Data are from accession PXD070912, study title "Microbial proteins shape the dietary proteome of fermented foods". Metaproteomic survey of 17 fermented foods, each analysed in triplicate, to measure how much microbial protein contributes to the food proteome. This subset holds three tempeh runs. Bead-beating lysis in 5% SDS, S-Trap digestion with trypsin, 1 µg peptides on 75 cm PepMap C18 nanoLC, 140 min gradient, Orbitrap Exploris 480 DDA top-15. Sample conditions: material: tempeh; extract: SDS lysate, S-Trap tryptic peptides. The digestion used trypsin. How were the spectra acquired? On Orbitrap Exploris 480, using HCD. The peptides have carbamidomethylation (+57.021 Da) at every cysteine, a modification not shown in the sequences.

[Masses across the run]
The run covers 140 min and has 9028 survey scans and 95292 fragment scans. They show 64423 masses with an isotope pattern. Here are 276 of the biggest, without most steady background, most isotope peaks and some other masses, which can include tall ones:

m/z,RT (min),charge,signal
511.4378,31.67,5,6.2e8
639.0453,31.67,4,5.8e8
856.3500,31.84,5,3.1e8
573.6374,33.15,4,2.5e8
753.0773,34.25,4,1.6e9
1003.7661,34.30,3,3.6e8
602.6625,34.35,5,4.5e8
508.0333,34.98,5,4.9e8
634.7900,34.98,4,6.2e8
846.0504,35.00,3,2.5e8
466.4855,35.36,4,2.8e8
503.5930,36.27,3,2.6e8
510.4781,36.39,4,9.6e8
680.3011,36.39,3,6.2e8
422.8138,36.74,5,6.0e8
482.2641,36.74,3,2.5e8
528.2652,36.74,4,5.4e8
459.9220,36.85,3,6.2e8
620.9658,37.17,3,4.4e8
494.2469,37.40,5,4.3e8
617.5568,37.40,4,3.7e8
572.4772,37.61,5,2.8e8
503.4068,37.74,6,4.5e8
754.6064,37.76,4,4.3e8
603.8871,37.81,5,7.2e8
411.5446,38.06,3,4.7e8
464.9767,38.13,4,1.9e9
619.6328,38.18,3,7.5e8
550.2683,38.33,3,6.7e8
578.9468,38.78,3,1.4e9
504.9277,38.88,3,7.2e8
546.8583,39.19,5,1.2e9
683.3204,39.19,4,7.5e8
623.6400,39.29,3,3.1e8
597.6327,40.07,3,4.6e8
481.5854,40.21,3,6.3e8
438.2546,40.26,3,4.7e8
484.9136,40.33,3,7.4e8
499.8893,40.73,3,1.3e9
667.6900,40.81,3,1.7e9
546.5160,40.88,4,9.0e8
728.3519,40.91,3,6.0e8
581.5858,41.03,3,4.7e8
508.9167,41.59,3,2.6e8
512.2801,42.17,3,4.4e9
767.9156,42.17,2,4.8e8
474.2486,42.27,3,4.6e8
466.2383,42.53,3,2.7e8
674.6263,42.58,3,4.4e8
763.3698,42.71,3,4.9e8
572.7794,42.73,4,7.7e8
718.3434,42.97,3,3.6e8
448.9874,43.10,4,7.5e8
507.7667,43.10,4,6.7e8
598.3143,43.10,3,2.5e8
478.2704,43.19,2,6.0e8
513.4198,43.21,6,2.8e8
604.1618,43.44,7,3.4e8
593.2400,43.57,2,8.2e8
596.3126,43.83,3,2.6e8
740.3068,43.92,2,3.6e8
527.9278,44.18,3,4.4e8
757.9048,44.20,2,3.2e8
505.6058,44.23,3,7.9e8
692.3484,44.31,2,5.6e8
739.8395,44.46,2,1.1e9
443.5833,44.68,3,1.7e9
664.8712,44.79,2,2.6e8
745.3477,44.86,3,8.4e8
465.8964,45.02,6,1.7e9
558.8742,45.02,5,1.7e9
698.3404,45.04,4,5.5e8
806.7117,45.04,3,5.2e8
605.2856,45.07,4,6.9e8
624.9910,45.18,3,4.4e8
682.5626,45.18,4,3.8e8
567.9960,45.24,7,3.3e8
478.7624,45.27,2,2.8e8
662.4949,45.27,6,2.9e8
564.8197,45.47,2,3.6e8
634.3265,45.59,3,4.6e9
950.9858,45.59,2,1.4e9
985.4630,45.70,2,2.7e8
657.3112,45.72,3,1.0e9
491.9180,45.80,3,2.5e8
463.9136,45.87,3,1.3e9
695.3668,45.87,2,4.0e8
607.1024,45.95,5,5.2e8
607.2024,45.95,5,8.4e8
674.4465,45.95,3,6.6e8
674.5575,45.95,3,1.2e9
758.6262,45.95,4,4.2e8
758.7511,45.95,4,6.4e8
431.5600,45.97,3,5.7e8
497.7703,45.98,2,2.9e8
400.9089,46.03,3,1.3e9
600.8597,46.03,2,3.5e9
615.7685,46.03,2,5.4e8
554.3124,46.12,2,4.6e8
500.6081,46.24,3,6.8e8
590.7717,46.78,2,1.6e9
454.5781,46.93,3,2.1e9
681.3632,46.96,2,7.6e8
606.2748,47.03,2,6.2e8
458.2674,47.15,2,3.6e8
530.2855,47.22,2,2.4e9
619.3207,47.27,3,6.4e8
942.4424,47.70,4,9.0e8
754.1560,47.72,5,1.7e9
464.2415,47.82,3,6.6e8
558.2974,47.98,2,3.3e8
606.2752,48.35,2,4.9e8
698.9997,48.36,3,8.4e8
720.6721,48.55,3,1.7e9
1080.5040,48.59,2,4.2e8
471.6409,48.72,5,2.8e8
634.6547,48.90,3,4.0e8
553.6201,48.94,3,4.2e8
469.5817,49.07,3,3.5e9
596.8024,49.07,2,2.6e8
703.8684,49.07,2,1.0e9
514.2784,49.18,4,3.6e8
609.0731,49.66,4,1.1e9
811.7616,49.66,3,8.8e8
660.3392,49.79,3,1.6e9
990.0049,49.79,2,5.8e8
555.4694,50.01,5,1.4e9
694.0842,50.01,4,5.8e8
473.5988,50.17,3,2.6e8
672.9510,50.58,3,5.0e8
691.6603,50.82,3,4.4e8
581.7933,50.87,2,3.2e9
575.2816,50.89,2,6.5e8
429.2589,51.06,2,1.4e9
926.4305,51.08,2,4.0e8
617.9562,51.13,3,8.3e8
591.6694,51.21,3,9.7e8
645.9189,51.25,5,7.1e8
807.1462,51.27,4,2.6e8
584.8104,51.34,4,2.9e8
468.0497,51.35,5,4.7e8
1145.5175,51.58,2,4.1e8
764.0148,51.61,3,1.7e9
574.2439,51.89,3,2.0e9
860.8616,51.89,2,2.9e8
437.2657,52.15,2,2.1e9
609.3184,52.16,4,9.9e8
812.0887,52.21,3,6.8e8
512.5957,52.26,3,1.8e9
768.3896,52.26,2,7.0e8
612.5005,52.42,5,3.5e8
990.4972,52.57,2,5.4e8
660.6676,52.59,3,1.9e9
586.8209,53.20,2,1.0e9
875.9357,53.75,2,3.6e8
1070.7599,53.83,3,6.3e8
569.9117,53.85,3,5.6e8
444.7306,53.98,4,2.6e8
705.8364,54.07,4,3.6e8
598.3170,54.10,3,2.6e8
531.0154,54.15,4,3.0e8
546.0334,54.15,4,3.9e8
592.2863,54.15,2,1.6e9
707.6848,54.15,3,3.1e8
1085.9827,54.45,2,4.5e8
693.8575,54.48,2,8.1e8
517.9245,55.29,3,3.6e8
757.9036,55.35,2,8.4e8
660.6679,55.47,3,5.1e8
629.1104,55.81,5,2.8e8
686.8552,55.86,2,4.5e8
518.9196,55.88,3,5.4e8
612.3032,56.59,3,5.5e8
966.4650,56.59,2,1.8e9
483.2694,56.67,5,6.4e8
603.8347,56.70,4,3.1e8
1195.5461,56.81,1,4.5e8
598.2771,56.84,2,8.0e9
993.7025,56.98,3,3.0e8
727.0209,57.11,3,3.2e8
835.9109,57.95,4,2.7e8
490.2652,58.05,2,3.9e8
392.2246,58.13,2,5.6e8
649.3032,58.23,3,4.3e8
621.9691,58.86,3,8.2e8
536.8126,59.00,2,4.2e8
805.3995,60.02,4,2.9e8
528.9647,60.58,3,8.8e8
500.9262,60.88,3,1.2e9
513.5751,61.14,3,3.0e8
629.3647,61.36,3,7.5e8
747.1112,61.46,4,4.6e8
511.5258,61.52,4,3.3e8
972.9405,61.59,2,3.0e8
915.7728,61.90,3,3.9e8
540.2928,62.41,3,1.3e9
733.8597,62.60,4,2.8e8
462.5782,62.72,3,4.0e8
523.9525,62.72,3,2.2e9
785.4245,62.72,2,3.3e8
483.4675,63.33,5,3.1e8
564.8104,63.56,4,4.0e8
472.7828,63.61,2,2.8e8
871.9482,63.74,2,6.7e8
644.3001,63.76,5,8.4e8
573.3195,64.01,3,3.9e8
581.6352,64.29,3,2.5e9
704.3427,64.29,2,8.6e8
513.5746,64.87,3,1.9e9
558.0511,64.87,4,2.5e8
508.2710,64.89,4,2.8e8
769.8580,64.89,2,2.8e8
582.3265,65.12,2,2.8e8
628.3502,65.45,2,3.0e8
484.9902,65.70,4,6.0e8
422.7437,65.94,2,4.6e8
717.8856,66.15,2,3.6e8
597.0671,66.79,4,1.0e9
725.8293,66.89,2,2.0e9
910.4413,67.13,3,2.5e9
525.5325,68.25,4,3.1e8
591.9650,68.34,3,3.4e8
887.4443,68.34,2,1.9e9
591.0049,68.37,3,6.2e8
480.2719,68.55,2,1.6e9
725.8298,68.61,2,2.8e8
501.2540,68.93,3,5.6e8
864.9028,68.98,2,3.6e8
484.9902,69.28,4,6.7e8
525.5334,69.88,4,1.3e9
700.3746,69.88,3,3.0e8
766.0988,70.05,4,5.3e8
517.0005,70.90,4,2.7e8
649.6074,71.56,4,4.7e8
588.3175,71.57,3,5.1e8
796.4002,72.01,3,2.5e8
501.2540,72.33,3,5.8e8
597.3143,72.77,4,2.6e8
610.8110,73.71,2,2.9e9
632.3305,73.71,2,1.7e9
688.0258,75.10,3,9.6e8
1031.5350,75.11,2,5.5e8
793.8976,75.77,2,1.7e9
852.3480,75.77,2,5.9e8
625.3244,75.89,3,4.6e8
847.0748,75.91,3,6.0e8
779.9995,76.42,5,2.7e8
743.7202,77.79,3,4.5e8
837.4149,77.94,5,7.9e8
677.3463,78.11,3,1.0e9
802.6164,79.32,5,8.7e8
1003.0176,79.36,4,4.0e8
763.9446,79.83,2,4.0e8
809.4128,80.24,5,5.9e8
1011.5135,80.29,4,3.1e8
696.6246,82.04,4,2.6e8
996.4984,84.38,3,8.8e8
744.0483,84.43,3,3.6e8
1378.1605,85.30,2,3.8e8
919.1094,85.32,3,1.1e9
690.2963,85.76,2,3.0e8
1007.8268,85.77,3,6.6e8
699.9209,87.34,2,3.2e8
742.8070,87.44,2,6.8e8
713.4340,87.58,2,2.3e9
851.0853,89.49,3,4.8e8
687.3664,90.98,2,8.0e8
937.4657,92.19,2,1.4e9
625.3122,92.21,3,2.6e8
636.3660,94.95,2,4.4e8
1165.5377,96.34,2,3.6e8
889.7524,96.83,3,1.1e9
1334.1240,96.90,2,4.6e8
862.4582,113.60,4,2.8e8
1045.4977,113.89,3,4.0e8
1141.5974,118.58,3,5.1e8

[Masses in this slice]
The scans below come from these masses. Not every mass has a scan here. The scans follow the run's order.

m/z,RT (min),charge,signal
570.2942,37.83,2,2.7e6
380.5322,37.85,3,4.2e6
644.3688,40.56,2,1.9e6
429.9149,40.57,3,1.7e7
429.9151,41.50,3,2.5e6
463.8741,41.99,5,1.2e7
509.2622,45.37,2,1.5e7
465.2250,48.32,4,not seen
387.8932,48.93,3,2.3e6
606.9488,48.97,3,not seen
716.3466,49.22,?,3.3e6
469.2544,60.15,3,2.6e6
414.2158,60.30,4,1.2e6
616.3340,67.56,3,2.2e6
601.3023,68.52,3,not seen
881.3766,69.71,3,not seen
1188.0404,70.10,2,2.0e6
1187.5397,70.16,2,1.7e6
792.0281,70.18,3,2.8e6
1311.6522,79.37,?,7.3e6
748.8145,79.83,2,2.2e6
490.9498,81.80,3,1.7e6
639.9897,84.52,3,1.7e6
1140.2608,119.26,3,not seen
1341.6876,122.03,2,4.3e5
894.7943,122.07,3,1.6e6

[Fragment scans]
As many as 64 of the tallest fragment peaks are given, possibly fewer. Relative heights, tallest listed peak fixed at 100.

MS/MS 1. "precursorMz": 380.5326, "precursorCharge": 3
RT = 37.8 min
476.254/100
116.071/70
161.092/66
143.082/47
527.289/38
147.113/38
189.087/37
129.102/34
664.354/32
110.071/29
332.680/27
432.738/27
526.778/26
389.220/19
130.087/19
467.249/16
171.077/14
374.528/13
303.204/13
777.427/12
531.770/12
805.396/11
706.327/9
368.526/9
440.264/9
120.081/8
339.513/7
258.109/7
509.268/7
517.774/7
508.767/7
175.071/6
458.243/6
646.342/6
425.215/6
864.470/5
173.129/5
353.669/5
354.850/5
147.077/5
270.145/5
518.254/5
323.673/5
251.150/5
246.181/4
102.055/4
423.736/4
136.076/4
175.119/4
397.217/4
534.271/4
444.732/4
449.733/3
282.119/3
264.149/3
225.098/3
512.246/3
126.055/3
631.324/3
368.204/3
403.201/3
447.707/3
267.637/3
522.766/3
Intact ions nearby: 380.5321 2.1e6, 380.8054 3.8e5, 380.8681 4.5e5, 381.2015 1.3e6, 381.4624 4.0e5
Fragment annotation: 147.113 = y1, 246.181 = y2, 303.204 = y3, 440.264 = y4, 527.289 = y5, 264.149 = y5++, 664.354 = y6, 332.680 = y6++, 389.220 = y7++, 864.470 = y8, 432.738 = y8++, 476.254 = y9++, 526.778 = y10++, 189.087 = b2, 447.707 = b9++, 129.102 = y1-H2O, 130.087 = y1-NH3, 646.342 = y6-H2O, 323.673 = y6-H2O++, 423.736 = y8-H2O++, 467.249 = y9-H2O++, 517.774 = y10-H2O++, 171.077 = b2-H2O, 258.109 = b3-H2O, 161.092 = a2, 374.528 = prec-H2O+++, 147.077 = int(SS-CO), 175.071 = int(SS), 225.098 = int(HS), 251.150 = int(LH), 282.119 = int(SHG), 425.215 = int(SSLH), 110.071 = H immonium
Peptide: STSSLHSHGVK
Confidence in the match: 99%

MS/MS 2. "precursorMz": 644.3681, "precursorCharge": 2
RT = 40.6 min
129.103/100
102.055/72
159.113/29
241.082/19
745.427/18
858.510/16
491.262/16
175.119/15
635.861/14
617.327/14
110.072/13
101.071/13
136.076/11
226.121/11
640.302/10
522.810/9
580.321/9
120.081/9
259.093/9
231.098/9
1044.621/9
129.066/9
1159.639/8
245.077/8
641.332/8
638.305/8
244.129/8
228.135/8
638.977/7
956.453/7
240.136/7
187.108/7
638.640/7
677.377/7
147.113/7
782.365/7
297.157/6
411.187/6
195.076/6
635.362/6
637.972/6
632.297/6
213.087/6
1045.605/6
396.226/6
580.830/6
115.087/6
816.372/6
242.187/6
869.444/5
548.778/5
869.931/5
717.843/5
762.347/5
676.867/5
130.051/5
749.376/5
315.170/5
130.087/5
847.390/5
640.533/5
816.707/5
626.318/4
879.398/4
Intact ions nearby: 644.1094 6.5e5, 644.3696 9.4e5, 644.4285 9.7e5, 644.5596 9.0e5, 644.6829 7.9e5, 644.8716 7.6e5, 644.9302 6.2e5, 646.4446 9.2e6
Fragment annotation: 175.119 = y1, 617.327 = y5, 745.427 = y6, 858.510 = y7, 1044.621 = y9, 522.810 = y9++, 1159.639 = y10, 580.321 = y10++, 244.129 = b2, 226.121 = b2-H2O, 635.362 = prec-H2O++, 635.861 = prec-NH3++, 102.055 = E immonium
Peptide: KDSVLKAELER
Confidence in the match: 99%

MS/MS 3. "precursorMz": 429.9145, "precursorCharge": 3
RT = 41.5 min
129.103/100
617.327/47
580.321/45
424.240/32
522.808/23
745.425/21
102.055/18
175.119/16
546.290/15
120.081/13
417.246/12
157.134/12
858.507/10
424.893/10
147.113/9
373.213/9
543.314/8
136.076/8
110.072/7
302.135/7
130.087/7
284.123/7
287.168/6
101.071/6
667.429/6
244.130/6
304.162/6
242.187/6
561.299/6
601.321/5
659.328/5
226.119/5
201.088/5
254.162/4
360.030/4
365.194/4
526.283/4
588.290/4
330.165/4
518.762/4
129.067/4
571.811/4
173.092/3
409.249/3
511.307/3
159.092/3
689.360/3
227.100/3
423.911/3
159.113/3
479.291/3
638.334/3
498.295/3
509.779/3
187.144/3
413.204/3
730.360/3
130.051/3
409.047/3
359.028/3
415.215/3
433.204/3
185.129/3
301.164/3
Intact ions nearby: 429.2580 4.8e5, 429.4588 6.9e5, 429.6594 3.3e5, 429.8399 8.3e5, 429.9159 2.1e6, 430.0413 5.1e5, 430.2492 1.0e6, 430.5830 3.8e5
Same neutral mass as scan 2, at another charge. The peaks in common include scan 2's b2, y1, y5, y6, y7, y9++ and y10++.
Fragment annotation: 175.119 = y1, 304.162 = y2, 417.246 = y3, 546.290 = y4, 617.327 = y5, 745.425 = y6, 373.213 = y6++, 858.507 = y7, 479.291 = y8++, 522.808 = y9++, 580.321 = y10++, 244.130 = b2, 543.314 = b5, 571.811 = y10-NH3++, 226.119 = b2-H2O, 227.100 = b2-NH3, 413.204 = b4-NH3, 526.283 = b5-NH3, 423.911 = prec-H2O+++, 424.240 = prec-NH3+++, 173.092 = int(AE-CO), 201.088 = int(AE), 242.187 = int(LK), 284.123 = int(DSV-H2O), 302.135 = int(DSV), 102.055 = E immonium
Peptide: KDSVLKAELER
Confidence in the match: 99%

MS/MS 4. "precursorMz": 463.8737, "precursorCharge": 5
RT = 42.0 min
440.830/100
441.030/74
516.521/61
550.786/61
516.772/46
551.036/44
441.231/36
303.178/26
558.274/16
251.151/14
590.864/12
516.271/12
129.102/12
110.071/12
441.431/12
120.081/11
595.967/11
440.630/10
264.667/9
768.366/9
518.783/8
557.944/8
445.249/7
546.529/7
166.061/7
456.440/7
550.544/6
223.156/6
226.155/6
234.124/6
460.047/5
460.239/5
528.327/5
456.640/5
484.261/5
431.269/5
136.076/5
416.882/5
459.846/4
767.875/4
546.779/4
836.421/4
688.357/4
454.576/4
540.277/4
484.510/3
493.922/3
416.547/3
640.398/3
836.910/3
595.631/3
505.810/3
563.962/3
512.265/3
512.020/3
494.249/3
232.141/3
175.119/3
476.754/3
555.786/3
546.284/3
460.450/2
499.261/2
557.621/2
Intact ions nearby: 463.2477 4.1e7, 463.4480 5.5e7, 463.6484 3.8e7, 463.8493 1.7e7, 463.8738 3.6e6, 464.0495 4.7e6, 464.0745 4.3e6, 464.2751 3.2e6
Fragment annotation: 505.810 = y9++, 590.864 = y11++, 640.398 = y12++, 445.249 = b9++, 518.783 = b10++, 129.102 = y1-H2O, 110.071 = H immonium, 120.081 = F immonium
Peptide: APKHPSTGLFVGLNKGHVVTKK
Confidence in the match: 60%

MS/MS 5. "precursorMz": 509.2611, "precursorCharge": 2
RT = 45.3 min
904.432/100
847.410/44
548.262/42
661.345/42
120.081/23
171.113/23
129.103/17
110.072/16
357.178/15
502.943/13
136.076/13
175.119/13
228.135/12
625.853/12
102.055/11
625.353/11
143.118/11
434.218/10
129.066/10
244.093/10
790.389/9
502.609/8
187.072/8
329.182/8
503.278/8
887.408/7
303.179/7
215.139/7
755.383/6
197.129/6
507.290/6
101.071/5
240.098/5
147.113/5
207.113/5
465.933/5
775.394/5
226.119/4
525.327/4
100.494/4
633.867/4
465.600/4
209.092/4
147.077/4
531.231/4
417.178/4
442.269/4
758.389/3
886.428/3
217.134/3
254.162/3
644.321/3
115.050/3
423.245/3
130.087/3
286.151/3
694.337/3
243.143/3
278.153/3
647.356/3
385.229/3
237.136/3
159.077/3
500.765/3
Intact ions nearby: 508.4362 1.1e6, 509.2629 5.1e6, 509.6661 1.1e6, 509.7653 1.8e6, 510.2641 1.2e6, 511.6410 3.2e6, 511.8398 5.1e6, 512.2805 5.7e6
Fragment annotation: 175.119 = y1, 303.179 = y2, 434.218 = y3, 548.262 = y4, 661.345 = y5, 790.389 = y6, 847.410 = y7, 904.432 = y8, 171.113 = b2, 228.135 = b3, 357.178 = b4, 286.151 = y2-NH3, 531.231 = y4-NH3, 644.321 = y5-NH3, 886.428 = y8-H2O, 887.408 = y8-NH3, 143.118 = a2, 329.182 = a4, 115.050 = int(GG), 159.077 = int(GE-CO), 187.072 = int(GE), 244.093 = int(GGE), 101.071 = Q immonium, 102.055 = E immonium
Peptide: LGGEINMQR
Confidence in the match: 99%

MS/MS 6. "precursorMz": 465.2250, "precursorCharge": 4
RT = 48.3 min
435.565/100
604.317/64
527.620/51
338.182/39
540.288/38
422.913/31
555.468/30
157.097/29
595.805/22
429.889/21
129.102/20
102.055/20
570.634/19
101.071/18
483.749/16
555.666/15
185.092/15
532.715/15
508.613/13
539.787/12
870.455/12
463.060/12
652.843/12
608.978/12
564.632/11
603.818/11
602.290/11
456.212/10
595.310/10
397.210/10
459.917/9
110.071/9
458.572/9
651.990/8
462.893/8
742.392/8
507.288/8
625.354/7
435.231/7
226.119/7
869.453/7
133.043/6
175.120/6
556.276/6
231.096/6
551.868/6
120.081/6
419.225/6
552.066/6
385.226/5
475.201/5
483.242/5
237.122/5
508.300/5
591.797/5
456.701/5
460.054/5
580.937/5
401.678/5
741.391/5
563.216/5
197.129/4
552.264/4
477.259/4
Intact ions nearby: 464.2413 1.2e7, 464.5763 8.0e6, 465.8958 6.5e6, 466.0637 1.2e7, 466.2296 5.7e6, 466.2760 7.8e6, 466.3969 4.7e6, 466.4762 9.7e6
Fragment annotation: 197.129 = y3++, 556.276 = y10++, 591.797 = y11++, 231.096 = b2, 129.102 = y1-H2O, 102.055 = E immonium, 110.071 = H immonium, 120.081 = F immonium, 133.043 = C(cam) immonium
Peptide: TEITCAACGGHLGHVFK
Confidence in the match: 65%

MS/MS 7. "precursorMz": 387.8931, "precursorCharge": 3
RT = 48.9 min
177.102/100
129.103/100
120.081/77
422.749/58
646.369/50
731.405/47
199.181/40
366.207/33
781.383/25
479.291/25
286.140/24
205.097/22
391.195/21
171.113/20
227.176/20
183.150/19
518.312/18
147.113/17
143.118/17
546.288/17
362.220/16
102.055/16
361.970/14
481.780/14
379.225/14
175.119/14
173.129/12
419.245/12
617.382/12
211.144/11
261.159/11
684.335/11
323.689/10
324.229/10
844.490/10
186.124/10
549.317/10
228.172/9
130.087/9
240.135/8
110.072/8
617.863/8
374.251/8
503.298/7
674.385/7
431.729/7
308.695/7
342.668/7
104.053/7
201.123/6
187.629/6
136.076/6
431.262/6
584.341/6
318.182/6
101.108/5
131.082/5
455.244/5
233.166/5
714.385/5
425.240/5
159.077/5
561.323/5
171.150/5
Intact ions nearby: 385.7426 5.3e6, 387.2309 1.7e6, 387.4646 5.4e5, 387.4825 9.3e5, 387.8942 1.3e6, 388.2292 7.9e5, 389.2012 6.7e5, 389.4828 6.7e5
Fragment annotation: 147.113 = y1, 261.159 = y2, 131.082 = y2++, 546.288 = y5, 674.385 = y6, 844.490 = y8, 422.749 = y8++, 479.291 = y9++, 205.097 = b2, 318.182 = b3, 431.262 = b4, 308.695 = b6++, 731.405 = b7, 366.207 = b7++, 129.103 = y1-H2O, 130.087 = y1-NH3, 714.385 = b7-NH3, 177.102 = a2, 143.118 = int(LG-CO), 171.113 = int(LG), 186.124 = int(GK), 199.181 = int(IL-CO), 227.176 = int(IL), 286.140 = int(DAV), 101.108 = K immonium, 120.081 = F immonium
Peptide: GFILGKDAVNK
Confidence in the match: 99%

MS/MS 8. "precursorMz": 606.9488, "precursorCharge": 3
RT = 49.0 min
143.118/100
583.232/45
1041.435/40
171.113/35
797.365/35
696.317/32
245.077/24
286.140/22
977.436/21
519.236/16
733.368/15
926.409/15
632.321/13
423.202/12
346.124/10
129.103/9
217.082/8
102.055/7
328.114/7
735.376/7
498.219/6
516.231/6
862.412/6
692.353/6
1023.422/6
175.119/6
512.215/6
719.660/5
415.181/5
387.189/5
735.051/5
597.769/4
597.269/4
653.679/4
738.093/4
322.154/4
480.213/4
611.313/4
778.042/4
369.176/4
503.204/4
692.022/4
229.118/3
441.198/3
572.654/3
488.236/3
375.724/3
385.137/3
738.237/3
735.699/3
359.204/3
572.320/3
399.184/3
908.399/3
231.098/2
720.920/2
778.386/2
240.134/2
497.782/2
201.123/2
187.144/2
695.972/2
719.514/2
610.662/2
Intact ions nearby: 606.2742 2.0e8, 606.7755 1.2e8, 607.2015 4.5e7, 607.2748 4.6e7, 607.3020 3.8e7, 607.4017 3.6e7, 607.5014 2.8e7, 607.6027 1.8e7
Fragment annotation: -
Peptide: no confident match

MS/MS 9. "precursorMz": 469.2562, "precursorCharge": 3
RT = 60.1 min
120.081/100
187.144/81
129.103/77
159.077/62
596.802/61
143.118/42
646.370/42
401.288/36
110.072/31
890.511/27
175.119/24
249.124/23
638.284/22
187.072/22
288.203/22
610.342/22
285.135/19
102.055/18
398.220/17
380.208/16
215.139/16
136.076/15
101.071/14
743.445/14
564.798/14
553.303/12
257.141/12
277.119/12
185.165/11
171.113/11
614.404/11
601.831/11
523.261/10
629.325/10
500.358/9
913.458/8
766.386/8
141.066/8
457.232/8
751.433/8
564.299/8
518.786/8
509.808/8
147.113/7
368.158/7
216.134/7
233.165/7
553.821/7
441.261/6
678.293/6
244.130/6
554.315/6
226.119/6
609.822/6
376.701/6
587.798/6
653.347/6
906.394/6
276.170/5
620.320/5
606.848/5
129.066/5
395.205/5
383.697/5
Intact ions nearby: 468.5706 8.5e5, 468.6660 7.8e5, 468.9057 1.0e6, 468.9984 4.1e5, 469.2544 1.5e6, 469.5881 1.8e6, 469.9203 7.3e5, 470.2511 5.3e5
Fragment annotation: 175.119 = y1, 288.203 = y2, 401.288 = y3, 500.358 = y4, 614.404 = y5, 743.445 = y6, 890.511 = y7, 509.808 = y8++, 610.342 = y10++, 187.072 = b2, 906.394 = b8, 601.831 = y10-NH3++, 159.077 = a2, 102.055 = E immonium, 120.081 = F immonium
Peptide: DANSKFENVILR
Confidence in the match: 99%

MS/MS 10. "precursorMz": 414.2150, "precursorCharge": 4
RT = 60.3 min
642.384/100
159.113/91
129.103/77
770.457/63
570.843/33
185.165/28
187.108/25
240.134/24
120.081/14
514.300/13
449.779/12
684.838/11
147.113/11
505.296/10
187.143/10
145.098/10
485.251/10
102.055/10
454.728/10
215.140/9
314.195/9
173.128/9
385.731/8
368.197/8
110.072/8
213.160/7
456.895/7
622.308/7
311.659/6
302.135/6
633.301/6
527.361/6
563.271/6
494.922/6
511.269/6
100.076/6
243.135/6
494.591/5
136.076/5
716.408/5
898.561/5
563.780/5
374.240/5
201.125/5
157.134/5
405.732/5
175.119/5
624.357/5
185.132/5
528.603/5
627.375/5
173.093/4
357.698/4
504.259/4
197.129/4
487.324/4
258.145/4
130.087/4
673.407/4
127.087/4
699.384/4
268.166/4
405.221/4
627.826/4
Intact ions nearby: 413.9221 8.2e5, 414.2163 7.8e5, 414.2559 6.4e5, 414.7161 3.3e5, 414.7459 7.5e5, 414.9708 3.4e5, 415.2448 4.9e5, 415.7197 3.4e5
Fragment annotation: 175.119 = y1, 485.251 = y3, 622.308 = y4, 311.659 = y4++, 368.197 = y5++, 563.271 = y8++, 684.838 = y10++, 456.895 = y10+++, 494.591 = y11+++, 173.093 = b2, 268.166 = b3-H2O, 145.098 = a2, 110.072 = H immonium, 120.081 = F immonium, 136.076 = Y immonium, 494.922 = y11+++ isotope
Peptide: ATIDKFQDIHFYR
Confidence in the match: 90%
Probable second peptide in the scan: VLEKPWLNIK (3+), giving 147.113 = y1, 213.160 = b2, 374.240 = y3, 487.324 = y4, 673.407 = y5, 770.457 = y6

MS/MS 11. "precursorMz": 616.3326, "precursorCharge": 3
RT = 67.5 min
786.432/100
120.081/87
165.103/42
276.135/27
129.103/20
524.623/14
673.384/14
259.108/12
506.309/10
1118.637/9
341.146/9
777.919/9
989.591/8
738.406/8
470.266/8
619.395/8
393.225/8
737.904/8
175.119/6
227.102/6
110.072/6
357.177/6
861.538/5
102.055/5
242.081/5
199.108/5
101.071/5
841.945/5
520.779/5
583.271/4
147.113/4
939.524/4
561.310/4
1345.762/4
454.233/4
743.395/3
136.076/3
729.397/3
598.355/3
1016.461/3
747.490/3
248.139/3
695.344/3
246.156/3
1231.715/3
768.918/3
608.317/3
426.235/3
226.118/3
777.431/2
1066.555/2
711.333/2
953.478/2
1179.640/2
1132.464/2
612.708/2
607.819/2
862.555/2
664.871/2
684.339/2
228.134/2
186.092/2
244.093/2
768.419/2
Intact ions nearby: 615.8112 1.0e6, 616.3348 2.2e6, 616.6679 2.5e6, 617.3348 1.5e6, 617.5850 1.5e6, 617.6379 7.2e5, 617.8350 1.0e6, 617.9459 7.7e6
Fragment annotation: 175.119 = y1, 246.156 = y2, 393.225 = y3, 506.309 = y4, 619.395 = y5, 747.490 = y6, 861.538 = y7, 989.591 = y8, 1118.637 = y9, 1231.715 = y10, 1345.762 = y11, 673.384 = y11++, 737.904 = y12++, 786.432 = y13++, 524.623 = y13+++, 276.135 = b2, 664.871 = y11-NH3++, 729.397 = y12-NH3++, 777.431 = y13-H2O++, 777.919 = y13-NH3++, 841.945 = y14-NH3++, 259.108 = b2-NH3, 248.139 = a2, 199.108 = int(PE-CO), 226.118 = int(QP), 227.102 = int(PE), 228.134 = int(NL), 244.093 = int(EN), 341.146 = int(PEN), 357.177 = int(ENL), 454.233 = int(PENL), 583.271 = int(PENLE), 711.333 = int(PENLEQ), 101.071 = Q immonium, 102.055 = E immonium, 120.081 = F immonium, 738.406 = y12++ isotope
Peptide: FQPENLEQNKIIFAR
Confidence in the match: 99%

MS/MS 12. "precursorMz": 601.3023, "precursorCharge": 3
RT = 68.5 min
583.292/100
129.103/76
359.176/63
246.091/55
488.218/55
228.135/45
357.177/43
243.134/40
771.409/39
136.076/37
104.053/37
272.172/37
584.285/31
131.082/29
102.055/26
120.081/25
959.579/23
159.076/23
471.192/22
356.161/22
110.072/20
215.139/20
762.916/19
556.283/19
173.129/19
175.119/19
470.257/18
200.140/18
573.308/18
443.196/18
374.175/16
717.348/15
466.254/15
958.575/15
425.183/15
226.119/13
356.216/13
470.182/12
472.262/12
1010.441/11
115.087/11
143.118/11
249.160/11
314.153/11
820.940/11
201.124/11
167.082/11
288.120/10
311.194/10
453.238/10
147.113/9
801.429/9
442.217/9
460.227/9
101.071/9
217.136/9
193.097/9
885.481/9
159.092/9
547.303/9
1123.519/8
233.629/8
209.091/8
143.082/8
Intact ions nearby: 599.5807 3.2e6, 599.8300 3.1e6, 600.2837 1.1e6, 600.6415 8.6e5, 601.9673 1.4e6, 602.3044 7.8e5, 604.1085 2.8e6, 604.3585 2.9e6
Fragment annotation: -
Peptide: unidentified

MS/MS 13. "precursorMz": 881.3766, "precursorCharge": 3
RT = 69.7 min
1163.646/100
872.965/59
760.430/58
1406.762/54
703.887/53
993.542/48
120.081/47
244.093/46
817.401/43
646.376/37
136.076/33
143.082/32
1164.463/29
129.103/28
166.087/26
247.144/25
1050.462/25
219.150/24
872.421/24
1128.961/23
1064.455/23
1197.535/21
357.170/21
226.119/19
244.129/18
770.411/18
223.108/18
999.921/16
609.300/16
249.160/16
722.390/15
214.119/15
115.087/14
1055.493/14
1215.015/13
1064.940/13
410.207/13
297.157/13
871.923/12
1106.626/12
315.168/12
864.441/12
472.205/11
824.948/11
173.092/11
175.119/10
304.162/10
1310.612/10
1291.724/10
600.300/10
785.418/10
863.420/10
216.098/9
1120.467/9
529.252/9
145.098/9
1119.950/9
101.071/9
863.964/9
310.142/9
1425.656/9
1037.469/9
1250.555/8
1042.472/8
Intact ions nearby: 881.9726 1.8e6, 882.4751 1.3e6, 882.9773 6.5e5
Fragment annotation: 1050.462 = y9, 1197.535 = y10, 1310.612 = y11, 1425.656 = y12, 999.921 = y17++, 1064.455 = y18++, 1128.961 = y19++, 1164.463 = y20++, 1215.015 = y21++, 143.082 = b2, 214.119 = b3, 315.168 = b4, 129.103 = y1-H2O, 1119.950 = y19-H2O++, 1120.467 = y19-NH3++, 297.157 = b4-H2O, 115.087 = a2, 226.119 = int(AAT-H2O), 244.129 = int(AAT), 120.081 = F immonium
Peptide: AAATAEEDDDDLDLFGDETEEDKK
Confidence in the match: 90%
Probable second peptide in the scan: NELDKGIGTIISSPYR (2+), giving 175.119 = y1, 244.093 = b2, 472.205 = b4, 600.300 = b5, 609.300 = y5, 722.390 = y6, 770.411 = b7, 993.542 = y9, 1106.626 = y10, 1163.646 = y11, 1406.762 = y13

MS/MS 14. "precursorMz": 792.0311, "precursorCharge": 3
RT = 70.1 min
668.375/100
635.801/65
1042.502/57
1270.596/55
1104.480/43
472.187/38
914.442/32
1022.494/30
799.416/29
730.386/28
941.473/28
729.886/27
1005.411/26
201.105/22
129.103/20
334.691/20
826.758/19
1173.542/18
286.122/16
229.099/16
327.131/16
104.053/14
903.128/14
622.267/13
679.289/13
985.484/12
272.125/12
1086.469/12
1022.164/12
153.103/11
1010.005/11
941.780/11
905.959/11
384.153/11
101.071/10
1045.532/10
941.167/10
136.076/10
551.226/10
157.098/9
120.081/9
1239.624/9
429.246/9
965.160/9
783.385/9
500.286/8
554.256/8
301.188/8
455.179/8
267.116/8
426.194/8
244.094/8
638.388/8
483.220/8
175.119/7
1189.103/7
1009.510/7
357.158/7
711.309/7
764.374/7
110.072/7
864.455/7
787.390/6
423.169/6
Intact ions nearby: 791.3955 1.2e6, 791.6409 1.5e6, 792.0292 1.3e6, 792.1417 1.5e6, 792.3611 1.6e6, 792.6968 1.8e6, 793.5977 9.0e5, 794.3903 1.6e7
Fragment annotation: 301.188 = y3, 429.246 = y5, 500.286 = y6, 668.375 = y8, 334.691 = y8++, 799.416 = y9, 914.442 = y10, 985.484 = y11, 1042.502 = y12, 1173.542 = y13, 1270.596 = y14, 635.801 = y14++, 423.169 = b3, 551.226 = b5, 622.267 = b6, 679.289 = b7, 1005.411 = b11, 1104.480 = b12, 129.103 = y1-H2O, 1086.469 = b12-H2O, 267.116 = a2, 201.105 = int(PM-CO), 229.099 = int(PM), 244.094 = int(GAD), 272.125 = int(GDV), 286.122 = int(PMG), 327.131 = int(PGGD), 357.158 = int(PMGA), 472.187 = int(PMGAD), 101.071 = Q immonium, 104.053 = M immonium, 136.076 = Y immonium
Peptide: MYQGAAGPGGDVPMGADMPAAGAGPK
Confidence in the match: 99%

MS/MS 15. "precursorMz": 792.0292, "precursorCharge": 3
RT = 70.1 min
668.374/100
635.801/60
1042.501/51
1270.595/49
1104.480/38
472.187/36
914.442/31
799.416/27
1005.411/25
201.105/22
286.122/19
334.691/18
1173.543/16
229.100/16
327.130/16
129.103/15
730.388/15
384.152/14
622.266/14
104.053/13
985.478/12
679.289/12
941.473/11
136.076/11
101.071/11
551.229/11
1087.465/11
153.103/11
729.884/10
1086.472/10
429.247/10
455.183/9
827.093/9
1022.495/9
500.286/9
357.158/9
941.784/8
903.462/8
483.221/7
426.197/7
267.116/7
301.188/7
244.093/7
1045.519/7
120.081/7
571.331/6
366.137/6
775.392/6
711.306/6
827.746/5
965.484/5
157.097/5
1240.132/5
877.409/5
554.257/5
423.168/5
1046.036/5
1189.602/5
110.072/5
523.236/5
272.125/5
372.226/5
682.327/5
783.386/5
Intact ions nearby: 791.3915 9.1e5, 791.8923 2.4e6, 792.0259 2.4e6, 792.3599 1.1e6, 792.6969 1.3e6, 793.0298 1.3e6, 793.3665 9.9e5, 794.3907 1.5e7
Same precursor as scan 14 and at about the same time. Recurring here: scan 14's y8++, y9, y10, y11, y12, y13, y14 and y14++.
Fragment annotation: 301.188 = y3, 372.226 = y4, 429.247 = y5, 500.286 = y6, 668.374 = y8, 334.691 = y8++, 799.416 = y9, 914.442 = y10, 985.478 = y11, 1042.501 = y12, 1173.543 = y13, 1270.595 = y14, 635.801 = y14++, 423.168 = b3, 551.229 = b5, 622.266 = b6, 679.289 = b7, 1005.411 = b11, 1104.480 = b12, 129.103 = y1-H2O, 1086.472 = b12-H2O, 267.116 = a2, 523.236 = a5, 201.105 = int(PM-CO), 229.100 = int(PM), 244.093 = int(GAD), 272.125 = int(GDV), 286.122 = int(PMG), 327.130 = int(PGGD), 357.158 = int(PMGA), 426.197 = int(PGGDV), 472.187 = int(PMGAD), 101.071 = Q immonium, 104.053 = M immonium, 136.076 = Y immonium, 1087.465 = b12-H2O isotope
Peptide: MYQGAAGPGGDVPMGADMPAAGAGPK
Confidence in the match: 99%

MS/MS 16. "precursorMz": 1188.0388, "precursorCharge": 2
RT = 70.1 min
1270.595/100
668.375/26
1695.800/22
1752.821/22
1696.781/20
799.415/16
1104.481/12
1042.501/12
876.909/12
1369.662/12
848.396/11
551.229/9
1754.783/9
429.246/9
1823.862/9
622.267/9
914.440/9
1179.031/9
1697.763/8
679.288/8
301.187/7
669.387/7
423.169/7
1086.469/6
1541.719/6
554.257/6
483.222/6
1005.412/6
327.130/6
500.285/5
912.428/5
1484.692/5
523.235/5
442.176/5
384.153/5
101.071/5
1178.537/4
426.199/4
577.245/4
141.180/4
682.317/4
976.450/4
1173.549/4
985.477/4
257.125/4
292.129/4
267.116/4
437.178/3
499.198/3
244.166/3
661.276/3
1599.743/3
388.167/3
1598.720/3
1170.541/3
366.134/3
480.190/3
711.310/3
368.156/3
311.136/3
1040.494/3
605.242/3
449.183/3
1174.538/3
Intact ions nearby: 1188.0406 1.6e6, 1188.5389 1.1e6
Fragment annotation: 244.166 = y2, 301.187 = y3, 429.246 = y5, 500.285 = y6, 668.375 = y8, 799.415 = y9, 914.440 = y10, 985.477 = y11, 1042.501 = y12, 1173.549 = y13, 1270.595 = y14, 1369.662 = y15, 1484.692 = y16, 1541.719 = y17, 1598.720 = y18, 1695.800 = y19, 848.396 = y19++, 1752.821 = y20, 876.909 = y20++, 1823.862 = y21, 912.428 = y21++, 976.450 = y23++, 1040.494 = y24++, 423.169 = b3, 480.190 = b4, 551.229 = b5, 622.267 = b6, 679.288 = b7, 1005.412 = b11, 1104.481 = b12, 605.242 = b6-NH3, 661.276 = b7-H2O, 1086.469 = b12-H2O, 267.116 = a2, 523.235 = a5, 1178.537 = prec-H2O++, 1179.031 = prec-NH3++, 257.125 = int(QGA), 292.129 = int(YQ), 327.130 = int(PGGD), 426.199 = int(PGGDV), 101.071 = Q immonium
Peptide: MYQGAAGPGGDVPMGADMPAAGAGPK picked at isotope +1
Confidence in the match: 99%

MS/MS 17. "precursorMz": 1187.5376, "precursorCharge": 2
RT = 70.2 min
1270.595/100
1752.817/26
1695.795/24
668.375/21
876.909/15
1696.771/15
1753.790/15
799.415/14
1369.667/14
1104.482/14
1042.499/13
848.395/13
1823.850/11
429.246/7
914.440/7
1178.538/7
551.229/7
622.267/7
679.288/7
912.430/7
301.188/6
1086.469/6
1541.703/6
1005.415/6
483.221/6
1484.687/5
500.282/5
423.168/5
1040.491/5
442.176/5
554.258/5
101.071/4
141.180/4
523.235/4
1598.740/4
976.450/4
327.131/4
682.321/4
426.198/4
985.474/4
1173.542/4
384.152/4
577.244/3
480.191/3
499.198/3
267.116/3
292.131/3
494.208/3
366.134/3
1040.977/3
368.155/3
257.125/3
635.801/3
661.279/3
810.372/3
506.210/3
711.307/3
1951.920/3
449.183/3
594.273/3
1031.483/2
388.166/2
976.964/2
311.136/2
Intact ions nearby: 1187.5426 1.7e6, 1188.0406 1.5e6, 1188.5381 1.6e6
Same neutral mass as scan 15, at another charge and at about the same time. Shared peaks include scan 15's y8, y9, y10, y11, y12, y13, y14 and y14++.
Fragment annotation: 301.188 = y3, 429.246 = y5, 500.282 = y6, 668.375 = y8, 799.415 = y9, 914.440 = y10, 985.474 = y11, 1042.499 = y12, 1173.542 = y13, 1270.595 = y14, 635.801 = y14++, 1369.667 = y15, 1484.687 = y16, 1541.703 = y17, 1598.740 = y18, 1695.795 = y19, 848.395 = y19++, 1752.817 = y20, 876.909 = y20++, 1823.850 = y21, 912.430 = y21++, 1951.920 = y23, 976.450 = y23++, 1040.491 = y24++, 423.168 = b3, 480.191 = b4, 551.229 = b5, 622.267 = b6, 679.288 = b7, 1005.415 = b11, 1104.482 = b12, 1031.483 = y24-H2O++, 661.279 = b7-H2O, 1086.469 = b12-H2O, 267.116 = a2, 523.235 = a5, 594.273 = a6, 1178.538 = prec-H2O++, 257.125 = int(QGA), 292.131 = int(YQ), 327.131 = int(PGGD), 426.198 = int(PGGDV), 101.071 = Q immonium
Peptide: MYQGAAGPGGDVPMGADMPAAGAGPK
Confidence in the match: 99%

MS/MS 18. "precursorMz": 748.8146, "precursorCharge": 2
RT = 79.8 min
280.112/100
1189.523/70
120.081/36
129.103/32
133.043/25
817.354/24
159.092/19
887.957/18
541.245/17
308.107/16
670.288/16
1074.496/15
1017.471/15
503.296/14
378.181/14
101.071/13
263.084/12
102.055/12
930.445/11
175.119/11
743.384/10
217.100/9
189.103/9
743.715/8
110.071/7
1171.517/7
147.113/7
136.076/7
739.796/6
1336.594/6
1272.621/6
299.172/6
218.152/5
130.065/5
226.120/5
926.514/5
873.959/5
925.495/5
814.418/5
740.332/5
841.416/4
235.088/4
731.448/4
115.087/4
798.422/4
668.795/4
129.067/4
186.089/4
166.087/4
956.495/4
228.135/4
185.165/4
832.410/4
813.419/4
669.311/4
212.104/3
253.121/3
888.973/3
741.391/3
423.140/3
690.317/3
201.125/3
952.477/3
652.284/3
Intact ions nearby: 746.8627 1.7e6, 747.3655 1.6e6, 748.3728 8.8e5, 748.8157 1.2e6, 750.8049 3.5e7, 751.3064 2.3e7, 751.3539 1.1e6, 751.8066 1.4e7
Fragment annotation: 147.113 = y1, 218.152 = y2, 378.181 = y3, 541.245 = y4, 670.288 = y5, 817.354 = y6, 930.445 = y7, 1017.471 = y8, 1074.496 = y9, 1189.523 = y10, 1336.594 = y11, 668.795 = y11++, 308.107 = b2, 423.140 = b3, 129.103 = y1-H2O, 201.125 = y2-NH3, 652.284 = y5-H2O, 1171.517 = y10-H2O, 133.043 = a1, 280.112 = a2, 102.055 = E immonium, 120.081 = F immonium, 136.076 = Y immonium
Peptide: CFDGSLFEYCAK
Confidence in the match: 99%

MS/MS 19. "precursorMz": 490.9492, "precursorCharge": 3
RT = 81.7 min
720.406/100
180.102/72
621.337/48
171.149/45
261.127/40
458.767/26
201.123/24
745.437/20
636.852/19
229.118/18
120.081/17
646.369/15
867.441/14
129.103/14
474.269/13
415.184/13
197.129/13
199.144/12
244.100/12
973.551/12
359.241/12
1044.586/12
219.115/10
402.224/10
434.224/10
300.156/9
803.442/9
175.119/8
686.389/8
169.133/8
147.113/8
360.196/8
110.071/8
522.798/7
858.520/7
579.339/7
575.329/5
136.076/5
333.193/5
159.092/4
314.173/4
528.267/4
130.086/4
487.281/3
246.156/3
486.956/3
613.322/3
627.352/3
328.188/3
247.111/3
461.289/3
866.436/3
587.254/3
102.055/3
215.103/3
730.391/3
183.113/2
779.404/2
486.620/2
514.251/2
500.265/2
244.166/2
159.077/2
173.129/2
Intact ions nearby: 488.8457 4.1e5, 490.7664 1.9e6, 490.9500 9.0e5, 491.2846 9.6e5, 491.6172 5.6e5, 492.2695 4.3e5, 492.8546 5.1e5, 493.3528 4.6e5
Fragment annotation: 147.113 = y1, 333.193 = y2, 461.289 = y3, 575.329 = y4, 646.369 = y5, 745.437 = y6, 858.520 = y7, 973.551 = y8, 487.281 = y8++, 1044.586 = y9, 522.798 = y9++, 579.339 = y10++, 636.852 = y11++, 686.389 = y12++, 199.144 = b2, 314.173 = b3, 613.322 = b6, 129.103 = y1-H2O, 130.086 = y1-NH3, 171.149 = a2, 300.156 = int(DLA), 328.188 = int(VDL), 415.184 = int(DLAD), 500.265 = int(ANKW), 159.092 = W immonium
Peptide: VVDLADIVANKWK
Confidence in the match: 99%
Probable second peptide in the scan: LM(ox)VFDLAR (2+), giving 175.119 = y1, 246.156 = y2, 261.127 = b2, 359.241 = y3, 360.196 = b3, 474.269 = y4, 621.337 = y5, 720.406 = y6, 867.441 = y7

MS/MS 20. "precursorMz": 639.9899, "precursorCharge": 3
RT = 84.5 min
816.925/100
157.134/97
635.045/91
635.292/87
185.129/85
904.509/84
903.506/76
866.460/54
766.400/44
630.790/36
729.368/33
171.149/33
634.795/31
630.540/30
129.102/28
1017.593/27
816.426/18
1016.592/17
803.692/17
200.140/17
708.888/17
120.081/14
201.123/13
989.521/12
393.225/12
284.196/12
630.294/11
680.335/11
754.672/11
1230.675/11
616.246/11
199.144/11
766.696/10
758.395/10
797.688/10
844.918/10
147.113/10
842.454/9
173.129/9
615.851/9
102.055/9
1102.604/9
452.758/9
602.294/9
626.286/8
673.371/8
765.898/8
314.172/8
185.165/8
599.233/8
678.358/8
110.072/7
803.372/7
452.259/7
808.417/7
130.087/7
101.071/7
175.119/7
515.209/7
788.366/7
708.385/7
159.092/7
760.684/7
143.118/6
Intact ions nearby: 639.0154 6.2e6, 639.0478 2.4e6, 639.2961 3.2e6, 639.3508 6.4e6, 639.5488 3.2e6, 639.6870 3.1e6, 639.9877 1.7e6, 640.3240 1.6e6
Fragment annotation: 147.113 = y1, 729.368 = y6, 842.454 = y7, 989.521 = y8, 1102.604 = y9, 1230.675 = y11, 199.144 = b2, 314.172 = b3, 129.102 = y1-H2O, 130.087 = y1-NH3, 171.149 = a2, 102.055 = E immonium, 110.072 = H immonium, 120.081 = F immonium
Peptide: VVDMNEGALFLPHFNSK
Confidence in the match: 90%

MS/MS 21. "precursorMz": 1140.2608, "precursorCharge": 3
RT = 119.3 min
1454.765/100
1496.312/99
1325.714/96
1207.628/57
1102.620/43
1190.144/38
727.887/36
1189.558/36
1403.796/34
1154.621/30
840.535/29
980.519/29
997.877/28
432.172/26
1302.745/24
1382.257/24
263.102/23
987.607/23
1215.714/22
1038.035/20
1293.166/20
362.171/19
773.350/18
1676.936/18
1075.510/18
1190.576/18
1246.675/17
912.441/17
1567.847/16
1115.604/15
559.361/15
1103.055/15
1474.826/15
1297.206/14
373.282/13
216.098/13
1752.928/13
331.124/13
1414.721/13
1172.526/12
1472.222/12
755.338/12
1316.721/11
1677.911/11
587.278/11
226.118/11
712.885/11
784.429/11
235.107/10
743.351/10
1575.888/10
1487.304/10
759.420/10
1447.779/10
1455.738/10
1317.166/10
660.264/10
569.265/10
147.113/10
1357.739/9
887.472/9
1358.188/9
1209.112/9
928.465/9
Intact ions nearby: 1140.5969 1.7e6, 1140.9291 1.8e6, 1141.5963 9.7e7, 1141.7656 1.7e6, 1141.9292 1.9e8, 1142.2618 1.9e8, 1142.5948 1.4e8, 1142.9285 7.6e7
Fragment annotation: 147.113 = y1, 373.282 = y3, 559.361 = y4, 840.535 = y7, 987.607 = y8, 1102.620 = y9, 1215.714 = y10, 1302.745 = y11, 1403.796 = y12, 1474.826 = y13, 1575.888 = y14, 1676.936 = y15, 1115.604 = y21++, 587.278 = b6, 912.441 = b9, 1075.510 = b10, 1189.558 = b11, 569.265 = b6-H2O, 1172.526 = b11-NH3, 216.098 = int(AGS)
Peptide: IGQNSSPDIYNPQAGSITTATSLDFPALWLLK
Confidence in the match: 99%

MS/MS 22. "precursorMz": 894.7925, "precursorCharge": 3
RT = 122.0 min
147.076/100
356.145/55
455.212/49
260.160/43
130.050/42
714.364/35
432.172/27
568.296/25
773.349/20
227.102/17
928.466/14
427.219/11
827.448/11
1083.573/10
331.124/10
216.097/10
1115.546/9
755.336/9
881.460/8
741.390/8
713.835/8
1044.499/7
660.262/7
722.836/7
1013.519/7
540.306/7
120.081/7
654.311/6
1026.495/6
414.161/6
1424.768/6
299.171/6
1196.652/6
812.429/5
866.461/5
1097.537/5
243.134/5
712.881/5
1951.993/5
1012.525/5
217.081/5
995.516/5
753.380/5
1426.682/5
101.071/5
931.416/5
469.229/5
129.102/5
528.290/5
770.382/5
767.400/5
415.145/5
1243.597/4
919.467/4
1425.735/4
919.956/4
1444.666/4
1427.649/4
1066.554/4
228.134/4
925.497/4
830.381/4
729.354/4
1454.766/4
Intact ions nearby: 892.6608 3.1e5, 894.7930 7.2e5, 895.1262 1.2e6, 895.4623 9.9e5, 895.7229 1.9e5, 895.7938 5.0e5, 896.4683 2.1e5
Fragment annotation: 147.076 = y1, 260.160 = y2, 714.364 = y6, 827.448 = y7, 1012.525 = y9, 216.097 = b2, 331.124 = b3, 432.172 = b4, 660.262 = b6, 773.349 = b7, 931.416 = b9, 1044.499 = b10, 1115.546 = b11, 1243.597 = b13, 1444.666 = b15, 130.050 = y1-NH3, 243.134 = y2-NH3, 881.460 = y8-NH3, 414.161 = b4-H2O, 415.145 = b4-NH3, 755.336 = b7-H2O, 1026.495 = b10-H2O, 1097.537 = b11-H2O, 1427.649 = b15-NH3, 217.081 = int(DT), 227.102 = int(PE), 228.134 = int(LN), 299.171 = int(LNA), 356.145 = int(PEE), 455.212 = int(PEEV), 469.229 = int(LPEE), 568.296 = int(PEEVI), 101.071 = Q immonium
Peptide: TNDTPMIGTLAGANSLLNALPEEVIQ
Confidence in the match: 99%

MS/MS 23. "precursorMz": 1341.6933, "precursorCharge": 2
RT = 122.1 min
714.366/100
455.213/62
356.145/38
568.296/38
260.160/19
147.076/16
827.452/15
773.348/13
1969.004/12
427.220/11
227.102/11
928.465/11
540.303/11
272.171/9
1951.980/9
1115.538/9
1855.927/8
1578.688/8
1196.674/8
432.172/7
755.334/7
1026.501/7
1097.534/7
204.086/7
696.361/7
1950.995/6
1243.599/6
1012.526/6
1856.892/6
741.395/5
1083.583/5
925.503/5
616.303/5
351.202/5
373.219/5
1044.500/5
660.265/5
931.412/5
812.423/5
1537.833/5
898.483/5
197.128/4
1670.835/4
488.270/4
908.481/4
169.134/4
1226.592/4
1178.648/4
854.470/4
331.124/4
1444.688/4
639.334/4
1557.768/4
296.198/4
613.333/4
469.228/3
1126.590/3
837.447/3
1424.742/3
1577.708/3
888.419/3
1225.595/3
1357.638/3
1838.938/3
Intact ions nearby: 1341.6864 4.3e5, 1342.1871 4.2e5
The same neutral mass as scan 22, at another charge and at about the same time. Recurring here: scan 22's b10, b11, b13, y1, y2, y6, y7 and y9.
Fragment annotation: 147.076 = y1, 260.160 = y2, 488.270 = y4, 714.366 = y6, 827.452 = y7, 898.483 = y8, 1012.526 = y9, 331.124 = b3, 432.172 = b4, 660.265 = b6, 773.348 = b7, 931.412 = b9, 1044.500 = b10, 1115.538 = b11, 1243.599 = b13, 1357.638 = b14, 1557.768 = b16, 1670.835 = b17, 1855.927 = b19, 1969.004 = b20, 696.361 = y6-H2O, 755.334 = b7-H2O, 1097.534 = b11-H2O, 1225.595 = b13-H2O, 1950.995 = b20-H2O, 1951.980 = b20-NH3, 227.102 = int(PE), 356.145 = int(PEE), 455.213 = int(PEEV), 469.228 = int(LPEE), 568.296 = int(PEEVI), 613.333 = int(PMIGTL), 1226.592 = b13-H2O isotope
Peptide: TNDTPMIGTLAGANSLLNALPEEVIQ
Confidence in the match: 99%

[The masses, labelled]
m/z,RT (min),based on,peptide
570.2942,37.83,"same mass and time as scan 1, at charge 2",STSSLHSHGVK
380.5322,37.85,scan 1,STSSLHSHGVK
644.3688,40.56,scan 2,KDSVLKAELER
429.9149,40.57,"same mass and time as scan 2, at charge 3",KDSVLKAELER
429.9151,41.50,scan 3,KDSVLKAELER
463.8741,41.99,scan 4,APKHPSTGLFVGLNKGHVVTKK (uncertain)
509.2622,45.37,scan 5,LGGEINMQR
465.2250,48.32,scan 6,TEITCAACGGHLGHVFK (uncertain)
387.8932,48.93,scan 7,GFILGKDAVNK
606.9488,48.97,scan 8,unlabelled
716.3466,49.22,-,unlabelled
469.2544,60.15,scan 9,DANSKFENVILR
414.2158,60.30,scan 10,ATIDKFQDIHFYR
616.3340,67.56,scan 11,FQPENLEQNKIIFAR
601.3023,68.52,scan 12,unlabelled
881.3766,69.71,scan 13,AAATAEEDDDDLDLFGDETEEDKK
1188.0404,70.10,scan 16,MYQGAAGPGGDVPMGADMPAAGAGPK picked at isotope +1
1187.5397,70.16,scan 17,MYQGAAGPGGDVPMGADMPAAGAGPK
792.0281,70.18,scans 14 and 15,MYQGAAGPGGDVPMGADMPAAGAGPK
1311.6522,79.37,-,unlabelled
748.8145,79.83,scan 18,CFDGSLFEYCAK
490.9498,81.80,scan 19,VVDLADIVANKWK
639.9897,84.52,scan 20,VVDMNEGALFLPHFNSK
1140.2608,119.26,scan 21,IGQNSSPDIYNPQAGSITTATSLDFPALWLLK
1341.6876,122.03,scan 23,TNDTPMIGTLAGANSLLNALPEEVIQ
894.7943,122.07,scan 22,TNDTPMIGTLAGANSLLNALPEEVIQ